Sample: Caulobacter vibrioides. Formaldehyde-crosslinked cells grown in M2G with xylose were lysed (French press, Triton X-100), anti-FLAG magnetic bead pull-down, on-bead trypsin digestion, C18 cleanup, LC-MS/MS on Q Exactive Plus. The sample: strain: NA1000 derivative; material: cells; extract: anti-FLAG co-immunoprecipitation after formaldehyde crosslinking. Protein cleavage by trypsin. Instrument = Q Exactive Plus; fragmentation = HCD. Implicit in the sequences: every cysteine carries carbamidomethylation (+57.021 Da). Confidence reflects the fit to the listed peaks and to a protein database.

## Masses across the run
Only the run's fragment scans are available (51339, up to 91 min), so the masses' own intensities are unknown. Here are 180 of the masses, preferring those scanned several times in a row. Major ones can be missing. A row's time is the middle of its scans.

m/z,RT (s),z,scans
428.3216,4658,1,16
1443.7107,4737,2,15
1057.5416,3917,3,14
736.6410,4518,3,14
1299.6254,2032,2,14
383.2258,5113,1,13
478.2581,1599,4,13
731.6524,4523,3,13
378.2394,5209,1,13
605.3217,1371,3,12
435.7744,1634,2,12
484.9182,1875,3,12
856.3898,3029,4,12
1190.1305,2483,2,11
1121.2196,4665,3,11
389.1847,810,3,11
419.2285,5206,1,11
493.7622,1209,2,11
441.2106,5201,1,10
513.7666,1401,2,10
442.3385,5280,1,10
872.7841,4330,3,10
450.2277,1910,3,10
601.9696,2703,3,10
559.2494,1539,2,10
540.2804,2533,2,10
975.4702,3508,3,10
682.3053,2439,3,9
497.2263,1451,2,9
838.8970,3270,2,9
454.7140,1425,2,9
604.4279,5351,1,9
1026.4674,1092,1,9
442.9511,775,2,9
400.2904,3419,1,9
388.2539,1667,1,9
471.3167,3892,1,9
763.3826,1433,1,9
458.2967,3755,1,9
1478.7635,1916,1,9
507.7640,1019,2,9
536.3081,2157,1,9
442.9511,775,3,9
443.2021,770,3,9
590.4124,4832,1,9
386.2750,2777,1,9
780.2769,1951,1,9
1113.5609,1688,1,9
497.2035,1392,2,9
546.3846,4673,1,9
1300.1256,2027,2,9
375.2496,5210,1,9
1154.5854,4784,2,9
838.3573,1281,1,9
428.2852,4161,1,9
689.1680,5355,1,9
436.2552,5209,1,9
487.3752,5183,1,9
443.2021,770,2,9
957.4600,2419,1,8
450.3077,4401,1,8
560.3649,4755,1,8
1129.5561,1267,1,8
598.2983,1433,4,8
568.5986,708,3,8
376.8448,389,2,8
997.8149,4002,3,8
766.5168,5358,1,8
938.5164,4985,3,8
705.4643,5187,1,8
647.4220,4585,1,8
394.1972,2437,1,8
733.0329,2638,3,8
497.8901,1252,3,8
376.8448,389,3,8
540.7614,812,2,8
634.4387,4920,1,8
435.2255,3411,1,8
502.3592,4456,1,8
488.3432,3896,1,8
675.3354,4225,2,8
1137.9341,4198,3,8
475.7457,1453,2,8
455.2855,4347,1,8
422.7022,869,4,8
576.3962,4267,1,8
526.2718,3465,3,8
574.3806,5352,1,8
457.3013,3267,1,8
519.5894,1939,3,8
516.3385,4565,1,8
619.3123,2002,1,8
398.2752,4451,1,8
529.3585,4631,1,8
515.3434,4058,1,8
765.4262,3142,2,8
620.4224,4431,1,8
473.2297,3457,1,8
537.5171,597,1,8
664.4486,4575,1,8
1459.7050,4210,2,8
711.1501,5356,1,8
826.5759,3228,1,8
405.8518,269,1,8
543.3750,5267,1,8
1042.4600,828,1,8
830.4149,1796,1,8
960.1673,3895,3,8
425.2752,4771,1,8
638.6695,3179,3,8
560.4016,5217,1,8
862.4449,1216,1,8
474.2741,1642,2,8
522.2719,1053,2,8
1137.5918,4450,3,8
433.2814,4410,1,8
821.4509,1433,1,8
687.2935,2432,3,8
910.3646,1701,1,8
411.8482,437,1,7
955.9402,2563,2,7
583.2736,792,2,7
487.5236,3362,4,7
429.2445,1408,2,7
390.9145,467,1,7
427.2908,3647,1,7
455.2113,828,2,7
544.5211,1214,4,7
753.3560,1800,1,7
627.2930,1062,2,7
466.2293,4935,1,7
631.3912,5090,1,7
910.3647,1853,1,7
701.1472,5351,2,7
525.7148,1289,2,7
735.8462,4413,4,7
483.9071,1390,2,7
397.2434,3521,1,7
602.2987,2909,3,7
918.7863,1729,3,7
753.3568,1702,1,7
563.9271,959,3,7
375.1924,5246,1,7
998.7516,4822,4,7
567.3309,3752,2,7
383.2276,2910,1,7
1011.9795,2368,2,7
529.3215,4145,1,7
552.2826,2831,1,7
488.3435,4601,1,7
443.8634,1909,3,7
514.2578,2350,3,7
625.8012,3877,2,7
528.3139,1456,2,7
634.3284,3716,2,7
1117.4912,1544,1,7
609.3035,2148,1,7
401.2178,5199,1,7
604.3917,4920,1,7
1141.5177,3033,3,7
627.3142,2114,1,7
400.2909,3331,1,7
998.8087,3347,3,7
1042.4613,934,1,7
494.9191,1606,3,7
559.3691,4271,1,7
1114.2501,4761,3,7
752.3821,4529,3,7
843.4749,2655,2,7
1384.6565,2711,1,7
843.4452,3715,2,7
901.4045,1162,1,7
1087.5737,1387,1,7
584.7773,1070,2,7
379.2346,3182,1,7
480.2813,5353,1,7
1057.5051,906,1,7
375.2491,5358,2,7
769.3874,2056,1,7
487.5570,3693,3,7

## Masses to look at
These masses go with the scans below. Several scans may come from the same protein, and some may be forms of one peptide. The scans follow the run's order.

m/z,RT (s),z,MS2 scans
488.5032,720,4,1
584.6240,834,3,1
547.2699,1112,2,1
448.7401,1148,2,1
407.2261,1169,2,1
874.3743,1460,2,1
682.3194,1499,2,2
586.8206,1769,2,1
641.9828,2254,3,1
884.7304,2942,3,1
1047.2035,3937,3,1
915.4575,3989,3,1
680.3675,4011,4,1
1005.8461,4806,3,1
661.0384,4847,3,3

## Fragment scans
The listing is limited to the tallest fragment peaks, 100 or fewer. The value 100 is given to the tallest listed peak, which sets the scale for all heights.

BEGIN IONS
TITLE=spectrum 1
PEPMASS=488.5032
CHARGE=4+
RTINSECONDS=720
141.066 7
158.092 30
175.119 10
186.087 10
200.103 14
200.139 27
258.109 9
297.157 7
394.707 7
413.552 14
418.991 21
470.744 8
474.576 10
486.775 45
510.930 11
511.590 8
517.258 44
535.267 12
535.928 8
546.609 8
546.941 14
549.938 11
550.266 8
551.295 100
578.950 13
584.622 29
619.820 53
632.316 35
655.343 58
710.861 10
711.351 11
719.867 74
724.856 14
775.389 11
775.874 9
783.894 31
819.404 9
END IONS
Sequences that fit:
1. AKNAQEAHEAIRPTAMGR, 99%
Protein: DNA topoisomerase 1 (topA, A0A0H3CA12)
Matched peaks: y(1)-NH3 = 158.092 | y(1) = 175.119 | internal NA = 186.087 | internal AQ = 200.103 | b(2) = 200.139 | internal QE = 258.109 | b(3)-NH3 = 297.157 | y(7)(2+) = 394.707 | y(11)(3+) = 413.552 | y(17)(4+) = 470.744 | y(9)(2+) = 486.775 | y(5)-H2O = 517.258 | y(5) = 535.267 | y(15)(3+) = 546.609 | y(15)(3+)+i = 546.941 | y(10)(2+) = 551.295 | y(16)(3+) = 584.622 | y(11)(2+) = 619.820 | y(6) = 632.316 | y(12)(2+) = 655.343 | y(13)-H2O(2+) = 710.861 | y(13)-NH3(2+) = 711.351 | y(13)(2+) = 719.867 | y(14)-NH3(2+) = 775.389 | y(14)(2+) = 783.894 | y(15)(2+) = 819.404

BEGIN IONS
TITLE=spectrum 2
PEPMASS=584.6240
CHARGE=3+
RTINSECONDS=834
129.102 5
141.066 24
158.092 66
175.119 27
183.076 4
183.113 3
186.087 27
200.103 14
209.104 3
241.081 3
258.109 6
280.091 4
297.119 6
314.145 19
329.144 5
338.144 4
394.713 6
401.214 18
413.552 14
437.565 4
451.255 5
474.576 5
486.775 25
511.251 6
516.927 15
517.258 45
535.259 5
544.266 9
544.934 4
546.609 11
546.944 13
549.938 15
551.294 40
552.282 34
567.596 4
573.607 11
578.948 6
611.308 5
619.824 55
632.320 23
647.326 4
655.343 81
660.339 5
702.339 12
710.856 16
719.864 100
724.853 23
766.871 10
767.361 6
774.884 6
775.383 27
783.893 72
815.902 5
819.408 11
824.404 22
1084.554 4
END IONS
Against scan 1, this peptide measures about 199.13 Da lighter. Shared peaks include scan 1's y(9)(2+), y(10)(2+), y(11)(2+), y(12)(2+), y(13)(2+), y(14)(2+), y(15)(2+) and y(15)(3+).
Sequences that fit:
1. NAQEAHEAIRPTAMGR, 99%
Protein: DNA topoisomerase 1 (topA, A0A0H3CA12)
Matched peaks: a(2) = 158.092 | y(1) = 175.119 | b(2) = 186.087 | internal AQ = 200.103 | internal AH = 209.104 | internal QE = 258.109 | b(3)-NH3 = 297.119 | b(3) = 314.145 | internal AQE = 329.144 | internal EAH = 338.144 | y(7)(2+) = 394.713 | y(8)(2+) = 451.255 | y(9)(2+) = 486.775 | y(5)-H2O = 517.258 | y(5) = 535.259 | y(15)(3+) = 546.609 | y(15)(3+)+i = 546.944 | y(10)(2+) = 551.294 | parent-NH3(3+) = 578.948 | y(11)-NH3(2+) = 611.308 | y(11)(2+) = 619.824 | y(6) = 632.320 | y(12)(2+) = 655.343 | y(13)-H2O(2+) = 710.856 | y(13)(2+) = 719.864 | y(14)-H2O(2+) = 774.884 | y(14)-NH3(2+) = 775.383 | y(14)(2+) = 783.893 | y(15)(2+) = 819.408 | y(10)-NH3 = 1084.554

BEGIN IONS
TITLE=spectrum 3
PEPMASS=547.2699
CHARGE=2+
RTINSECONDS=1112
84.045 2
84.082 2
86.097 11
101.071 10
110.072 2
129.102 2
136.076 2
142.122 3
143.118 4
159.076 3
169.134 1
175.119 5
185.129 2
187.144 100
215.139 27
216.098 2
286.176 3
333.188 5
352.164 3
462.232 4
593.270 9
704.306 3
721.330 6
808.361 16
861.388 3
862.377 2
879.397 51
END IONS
Sequences that fit:
1. TIASQMESAR, 99%
Protein: DNA topoisomerase 1 (topA, A0A0H3CA12)
Matched peaks: Imm-E-H2O = 84.045 | Imm-L/I = 86.097 | Imm-Q = 101.071 | internal AS = 159.076 | y(1) = 175.119 | internal IA = 185.129 | a(2) = 187.144 | b(2) = 215.139 | internal SQ = 216.098 | b(3) = 286.176 | y(3) = 333.188 | y(6)-H2O(2+) = 352.164 | y(4) = 462.232 | y(5) = 593.270 | y(6)-NH3 = 704.306 | y(6) = 721.330 | y(7) = 808.361 | y(8)-H2O = 861.388 | y(8)-NH3 = 862.377 | y(8) = 879.397

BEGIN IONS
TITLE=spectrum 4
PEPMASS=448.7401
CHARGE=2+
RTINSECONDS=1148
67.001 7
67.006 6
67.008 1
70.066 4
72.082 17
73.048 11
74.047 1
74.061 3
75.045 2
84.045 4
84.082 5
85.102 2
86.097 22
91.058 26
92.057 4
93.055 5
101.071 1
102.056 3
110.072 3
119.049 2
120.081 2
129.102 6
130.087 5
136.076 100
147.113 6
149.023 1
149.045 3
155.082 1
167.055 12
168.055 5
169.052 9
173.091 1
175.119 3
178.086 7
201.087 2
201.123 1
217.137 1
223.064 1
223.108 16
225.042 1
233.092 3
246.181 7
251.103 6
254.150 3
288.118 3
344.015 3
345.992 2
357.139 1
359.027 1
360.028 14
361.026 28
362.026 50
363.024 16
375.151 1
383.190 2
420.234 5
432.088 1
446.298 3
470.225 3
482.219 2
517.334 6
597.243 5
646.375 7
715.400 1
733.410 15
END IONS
Sequences that fit:
1. YSEASLVK, 99%
Protein: DNA topoisomerase 1 (topA, A0A0H3CA12)
Matched peaks: Imm-V = 72.082 | Imm-E-H2O = 84.045 | Imm-K-NH3 = 84.082 | Imm-L/I = 86.097 | Imm-E = 102.056 | y(1)-H2O = 129.102 | y(1)-NH3 = 130.087 | Imm-Y = 136.076 | y(1) = 147.113 | internal EA-CO = 173.091 | internal EA = 201.087 | internal SL = 201.123 | a(2) = 223.108 | b(2)-H2O = 233.092 | y(2) = 246.181 | b(2) = 251.103 | internal SEA = 288.118 | internal SEAS = 375.151 | y(4) = 446.298 | y(5) = 517.334 | y(6) = 646.375 | y(7)-H2O = 715.400 | y(7) = 733.410

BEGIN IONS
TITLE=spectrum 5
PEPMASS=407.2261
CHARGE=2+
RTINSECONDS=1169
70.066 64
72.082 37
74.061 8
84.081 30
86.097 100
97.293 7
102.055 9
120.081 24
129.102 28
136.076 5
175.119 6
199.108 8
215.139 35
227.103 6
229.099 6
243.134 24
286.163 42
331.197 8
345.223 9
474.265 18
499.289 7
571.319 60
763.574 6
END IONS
Sequences that fit:
1. LEPELGR, 98%
Protein: DNA topoisomerase 1 (topA, A0A0H3CA12)
Matched peaks: Imm-P = 70.066 | Imm-L/I = 86.097 | Imm-E = 102.055 | y(1) = 175.119 | internal EP-CO = 199.108 | a(2) = 215.139 | internal EP = 227.103 | b(2) = 243.134 | y(5)(2+) = 286.163 | y(3) = 345.223 | y(4) = 474.265 | y(5) = 571.319

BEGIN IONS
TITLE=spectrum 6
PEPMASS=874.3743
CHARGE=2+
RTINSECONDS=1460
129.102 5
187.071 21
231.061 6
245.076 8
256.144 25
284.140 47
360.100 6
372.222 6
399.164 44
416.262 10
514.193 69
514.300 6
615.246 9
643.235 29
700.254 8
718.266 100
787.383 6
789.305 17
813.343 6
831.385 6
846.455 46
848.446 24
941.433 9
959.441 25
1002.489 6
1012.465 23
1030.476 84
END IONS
Sequences that fit:
1. AKATAASDDGAAPWDDEG, 90%
Protein: DNA topoisomerase 1 (topA, A0A0H3CA12)
Matched peaks: y(2)-H2O = 187.071 | internal DD = 231.061 | internal DE = 245.076 | internal PW-CO = 256.144 | internal PW = 284.140 | internal DDE = 360.100 | b(4) = 372.222 | internal PWD = 399.164 | internal PWDD = 514.193 | b(6) = 514.300 | internal PWDDE = 643.235 | y(6)-H2O = 700.254 | y(6) = 718.266 | y(7) = 789.305 | b(9) = 831.385 | b(11)-H2O = 941.433 | b(11) = 959.441 | a(12) = 1002.489 | b(12)-H2O = 1012.465 | b(12) = 1030.476

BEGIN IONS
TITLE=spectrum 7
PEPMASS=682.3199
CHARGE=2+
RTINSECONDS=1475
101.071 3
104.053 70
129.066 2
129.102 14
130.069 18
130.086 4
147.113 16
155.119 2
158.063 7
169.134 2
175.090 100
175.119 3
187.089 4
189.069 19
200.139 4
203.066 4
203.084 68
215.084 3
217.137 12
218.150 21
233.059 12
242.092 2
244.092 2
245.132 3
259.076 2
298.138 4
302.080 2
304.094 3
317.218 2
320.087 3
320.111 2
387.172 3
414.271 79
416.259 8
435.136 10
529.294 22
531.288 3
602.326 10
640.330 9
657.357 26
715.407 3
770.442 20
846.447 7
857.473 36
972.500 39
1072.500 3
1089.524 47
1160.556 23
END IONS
Sequences that fit: none found

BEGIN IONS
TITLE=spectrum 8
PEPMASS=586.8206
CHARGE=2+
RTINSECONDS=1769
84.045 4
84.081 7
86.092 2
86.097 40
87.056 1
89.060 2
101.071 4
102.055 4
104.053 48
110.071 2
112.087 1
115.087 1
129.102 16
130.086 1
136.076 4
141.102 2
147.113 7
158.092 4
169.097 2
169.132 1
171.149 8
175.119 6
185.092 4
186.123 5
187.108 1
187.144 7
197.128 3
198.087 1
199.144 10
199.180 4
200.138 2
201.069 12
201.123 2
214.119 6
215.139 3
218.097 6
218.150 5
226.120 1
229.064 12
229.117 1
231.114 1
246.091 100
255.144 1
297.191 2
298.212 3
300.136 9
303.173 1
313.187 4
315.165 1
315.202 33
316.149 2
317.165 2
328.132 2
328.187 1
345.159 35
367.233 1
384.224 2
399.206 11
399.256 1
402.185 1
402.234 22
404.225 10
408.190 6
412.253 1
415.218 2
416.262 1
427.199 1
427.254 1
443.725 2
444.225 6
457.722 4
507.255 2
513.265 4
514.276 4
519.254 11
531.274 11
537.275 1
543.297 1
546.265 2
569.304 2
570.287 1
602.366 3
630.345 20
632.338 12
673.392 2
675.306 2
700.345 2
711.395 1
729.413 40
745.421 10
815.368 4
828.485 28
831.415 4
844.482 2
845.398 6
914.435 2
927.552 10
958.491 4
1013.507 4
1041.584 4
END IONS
Sequences that fit:
1. MNVVVVESPAK, 99%
Protein: DNA topoisomerase 1 (topA, A0A0H3CA12)
Matched peaks: Imm-E-H2O = 84.045 | Imm-K-NH3 = 84.081 | Imm-N = 87.056 | Imm-E = 102.055 | Imm-M = 104.053 | y(1)-H2O = 129.102 | y(1)-NH3 = 130.086 | internal PA-CO = 141.102 | y(1) = 147.113 | internal PA = 169.097 | internal VV-CO = 171.149 | internal SP = 185.092 | internal NV-CO = 186.123 | internal VV = 199.144 | y(2)-H2O = 200.138 | y(2)-NH3 = 201.123 | internal NV = 214.119 | a(2) = 218.097 | y(2) = 218.150 | b(2)-NH3 = 229.064 | internal VE = 229.117 | b(2) = 246.091 | y(3)-H2O = 297.191 | internal VVV = 298.212 | internal NVV = 313.187 | y(3) = 315.202 | internal VES = 316.149 | a(3) = 317.165 | b(3)-NH3 = 328.132 | internal VVE = 328.187 | b(3) = 345.159 | y(4)-H2O = 384.224 | y(4) = 402.234 | internal NVVV = 412.253 | internal VVES = 415.218 | b(4)-NH3 = 427.199 | internal VVVE = 427.254 | b(4) = 444.225 | y(5)-H2O = 513.265 | y(5) = 531.274 | b(5) = 543.297 | y(6) = 630.345 | y(7)-H2O = 711.395 | y(7) = 729.413 | y(8) = 828.485 | y(9) = 927.552 | y(10) = 1041.584

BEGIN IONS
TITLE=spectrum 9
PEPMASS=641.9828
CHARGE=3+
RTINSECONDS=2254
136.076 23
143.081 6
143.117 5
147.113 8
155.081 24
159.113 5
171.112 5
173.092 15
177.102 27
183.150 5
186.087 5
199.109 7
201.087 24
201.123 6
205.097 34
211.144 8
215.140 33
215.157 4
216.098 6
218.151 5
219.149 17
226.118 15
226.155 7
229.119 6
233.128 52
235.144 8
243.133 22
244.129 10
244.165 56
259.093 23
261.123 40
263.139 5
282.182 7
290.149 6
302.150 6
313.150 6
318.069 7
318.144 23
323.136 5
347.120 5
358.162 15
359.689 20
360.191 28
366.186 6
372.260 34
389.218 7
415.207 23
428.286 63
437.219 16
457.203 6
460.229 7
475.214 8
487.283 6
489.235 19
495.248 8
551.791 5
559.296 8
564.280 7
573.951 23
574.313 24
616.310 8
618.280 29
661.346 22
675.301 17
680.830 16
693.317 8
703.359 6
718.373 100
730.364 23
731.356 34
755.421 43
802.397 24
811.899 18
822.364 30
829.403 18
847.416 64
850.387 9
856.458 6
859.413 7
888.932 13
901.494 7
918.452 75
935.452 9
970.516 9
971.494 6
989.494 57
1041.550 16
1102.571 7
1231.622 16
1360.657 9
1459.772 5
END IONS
Sequences that fit:
1. FGPYVEELAAEGSSDKPK, 99%
Protein: DNA topoisomerase 1 (topA, A0A0H3CA12)
Matched peaks: Imm-Y = 136.076 | internal AA = 143.081 | y(1) = 147.113 | internal GP = 155.081 | internal AE-CO = 173.092 | a(2) = 177.102 | internal AE = 201.087 | internal VE-CO = 201.123 | b(2) = 205.097 | internal EL-CO = 215.140 | y(2)-H2O = 226.155 | internal VE = 229.119 | internal PY-CO = 233.128 | y(4)-H2O(2+) = 235.144 | internal EL = 243.133 | internal DK = 244.129 | y(2) = 244.165 | internal EE = 259.093 | internal PY = 261.123 | internal YV = 263.139 | b(3) = 302.150 | internal GPY = 318.144 | internal GSSD = 347.120 | internal VEE = 358.162 | y(7)(2+) = 359.689 | internal PYV = 360.191 | y(3) = 372.260 | y(8)-H2O(2+) = 415.207 | y(4) = 487.283 | internal PYVE = 489.235 | y(10)(2+) = 495.248 | y(11)(2+) = 551.791 | b(5) = 564.280 | y(16)(3+) = 573.951 | y(5) = 574.313 | y(12)(2+) = 616.310 | internal PYVEE = 618.280 | y(6) = 661.346 | y(13)(2+) = 680.830 | b(6) = 693.317 | y(7) = 718.373 | y(14)(2+) = 730.364 | internal PYVEEL = 731.356 | y(15)(2+) = 811.899 | b(7) = 822.364 | y(8)-H2O = 829.403 | y(8) = 847.416 | y(17)(2+) = 888.932 | y(9) = 918.452 | b(8) = 935.452 | y(10) = 989.494 | y(11) = 1102.571 | y(12) = 1231.622 | y(13) = 1360.657

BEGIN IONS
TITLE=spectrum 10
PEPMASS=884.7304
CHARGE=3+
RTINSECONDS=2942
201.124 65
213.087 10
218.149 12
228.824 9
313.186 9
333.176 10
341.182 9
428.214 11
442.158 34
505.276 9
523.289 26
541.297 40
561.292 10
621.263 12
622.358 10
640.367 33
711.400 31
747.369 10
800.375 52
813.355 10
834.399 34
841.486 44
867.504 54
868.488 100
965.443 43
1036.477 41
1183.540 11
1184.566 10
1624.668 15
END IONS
Sequences that fit:
1. DLPSKDGSVEPDNDFAMSWEVDAK, 90%
Protein: DNA topoisomerase 1 (topA, A0A0H3CA12)
Matched peaks: a(2) = 201.124 | internal PD = 213.087 | y(2) = 218.149 | internal PSK = 313.186 | y(3) = 333.176 | internal PSKD = 428.214 | internal PDND = 442.158 | b(5)-H2O = 523.289 | b(5) = 541.297 | y(5) = 561.292 | y(6) = 747.369 | b(8) = 800.375 | y(7) = 834.399 | y(8) = 965.443 | y(9) = 1036.477 | y(10) = 1183.540 | y(14) = 1624.668

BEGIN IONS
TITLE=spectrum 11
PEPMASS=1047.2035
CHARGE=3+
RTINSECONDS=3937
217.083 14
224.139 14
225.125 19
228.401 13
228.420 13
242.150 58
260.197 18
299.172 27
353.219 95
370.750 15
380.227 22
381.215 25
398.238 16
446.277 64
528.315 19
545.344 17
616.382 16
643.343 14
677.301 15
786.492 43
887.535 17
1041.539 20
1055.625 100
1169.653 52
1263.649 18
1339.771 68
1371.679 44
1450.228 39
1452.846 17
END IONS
Sequences that fit:
1. QLGVSEGDGDAESADKQLGLNPATGLAVWLK, 90%
Protein: DNA topoisomerase 1 (topA, A0A0H3CA12)
Matched peaks: internal SE = 217.083 | b(2)-H2O = 224.139 | b(2)-NH3 = 225.125 | b(2) = 242.150 | y(2) = 260.197 | b(3) = 299.172 | b(4)-H2O = 380.227 | b(4)-NH3 = 381.215 | b(4) = 398.238 | y(3) = 446.277 | y(10)(2+) = 528.315 | y(4) = 545.344 | y(5) = 616.382 | y(7) = 786.492 | y(8) = 887.535 | y(10) = 1055.625 | y(25)(2+) = 1263.649 | y(13) = 1339.771 | y(27)(2+) = 1371.679 | y(14) = 1452.846

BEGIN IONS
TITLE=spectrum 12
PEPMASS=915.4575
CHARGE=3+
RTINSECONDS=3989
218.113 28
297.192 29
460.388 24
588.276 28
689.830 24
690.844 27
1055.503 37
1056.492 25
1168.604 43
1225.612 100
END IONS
Sequences that fit:
1. GMGWRPQIELGPGITNTYAHFLSAQ, 60%
2. something else, 40%
Protein: GDP-L-fucose synthase (fcl, A0A0H3C5H3), if the peptide is right
Matched peaks: y(2) = 218.113 | b(5) = 588.276 | b(9) = 1055.503 | b(10) = 1168.604 | b(11) = 1225.612

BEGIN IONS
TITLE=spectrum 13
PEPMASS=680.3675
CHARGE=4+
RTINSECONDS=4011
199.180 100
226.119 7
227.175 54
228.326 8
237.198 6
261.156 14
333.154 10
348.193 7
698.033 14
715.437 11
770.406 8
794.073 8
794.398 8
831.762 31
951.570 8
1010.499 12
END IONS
Sequences that fit:
1. LILATDPDREGEAISWHVLEVLNK, 60%
2. something else, 40%
Protein: DNA topoisomerase 1 (topA, A0A0H3CA12), if the peptide is right
Matched peaks: a(2) = 199.180 | b(2) = 227.175 | y(2) = 261.156 | y(18)(3+) = 698.033 | y(6) = 715.437 | y(8) = 951.570

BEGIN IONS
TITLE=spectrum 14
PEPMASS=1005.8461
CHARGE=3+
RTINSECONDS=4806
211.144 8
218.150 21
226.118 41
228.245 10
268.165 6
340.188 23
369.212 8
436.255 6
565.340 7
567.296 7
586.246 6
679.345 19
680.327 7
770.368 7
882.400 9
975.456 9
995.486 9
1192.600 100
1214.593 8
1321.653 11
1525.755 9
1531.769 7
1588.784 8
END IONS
Sequences that fit:
1. FAPQPIMEDALLTGPLEPTNEWYAIAK, 60%
2. something else, 40%
Protein: GDP-L-fucose synthase (fcl, A0A0H3C5H3), if the peptide is right
Matched peaks: internal PI = 211.144 | y(2) = 218.150 | internal PQ = 226.118 | internal GPL = 268.165 | internal PLE = 340.188 | internal LTGP = 369.212 | internal PQPI = 436.255 | y(5) = 565.340 | internal PQPIM = 567.296 | y(10) = 1192.600 | y(11) = 1321.653 | y(13) = 1531.769 | y(14) = 1588.784

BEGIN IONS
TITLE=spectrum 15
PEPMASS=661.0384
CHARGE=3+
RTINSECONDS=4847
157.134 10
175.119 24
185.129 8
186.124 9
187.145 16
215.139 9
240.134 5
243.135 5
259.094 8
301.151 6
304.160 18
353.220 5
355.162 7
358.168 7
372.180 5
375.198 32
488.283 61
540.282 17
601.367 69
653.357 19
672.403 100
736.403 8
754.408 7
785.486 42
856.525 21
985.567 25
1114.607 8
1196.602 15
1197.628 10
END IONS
Sequences that fit:
1. GKDPAAITLEEALALIAER, 99%
Protein: DNA topoisomerase 1 (topA, A0A0H3CA12)
Matched peaks: internal AI-CO = 157.134 | y(1) = 175.119 | internal AI = 185.129 | b(2) = 186.124 | internal IT-CO = 187.145 | internal IT = 215.139 | internal PAA = 240.134 | internal LE = 243.135 | internal EE = 259.094 | b(3) = 301.151 | y(2) = 304.160 | internal PAAI = 353.220 | internal DPAA = 355.162 | y(3)-NH3 = 358.168 | y(3) = 375.198 | y(4) = 488.283 | b(6) = 540.282 | y(5) = 601.367 | b(7) = 653.357 | y(6) = 672.403 | b(8)-H2O = 736.403 | b(8) = 754.408 | y(7) = 785.486 | y(8) = 856.525 | y(9) = 985.567 | y(10) = 1114.607 | b(12) = 1196.602

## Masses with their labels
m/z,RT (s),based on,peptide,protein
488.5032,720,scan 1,AKNAQEAHEAIRPTAMGR,topA
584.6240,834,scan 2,NAQEAHEAIRPTAMGR,topA
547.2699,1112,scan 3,TIASQMESAR,topA
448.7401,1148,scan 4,YSEASLVK,topA
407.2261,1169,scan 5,LEPELGR,topA
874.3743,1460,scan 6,AKATAASDDGAAPWDDEG,topA
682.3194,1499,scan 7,no label,-
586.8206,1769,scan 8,MNVVVVESPAK,topA
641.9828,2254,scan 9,FGPYVEELAAEGSSDKPK,topA
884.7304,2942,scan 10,DLPSKDGSVEPDNDFAMSWEVDAK,topA
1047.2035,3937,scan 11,QLGVSEGDGDAESADKQLGLNPATGLAVWLK,topA
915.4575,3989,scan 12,GMGWRPQIELGPGITNTYAHFLSAQ (uncertain),"fcl, if the peptide is right"
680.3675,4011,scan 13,LILATDPDREGEAISWHVLEVLNK (uncertain),"topA, if the peptide is right"
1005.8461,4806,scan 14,FAPQPIMEDALLTGPLEPTNEWYAIAK (uncertain),"fcl, if the peptide is right"
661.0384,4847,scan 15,GKDPAAITLEEALALIAER,topA

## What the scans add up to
- Scans 1, 2, 3, 4, 5, 6, 8, 9, 10, 11 and 15: 11 peptides of DNA topoisomerase 1 (topA, A0A0H3CA12). These scans cover residues 1-11, 34-57, 342-359, 366-372, 381-390, 465-472, 631-661, 665-682, 812-830 and 882-899 of its 899 residues. Scan 13 may belong here too.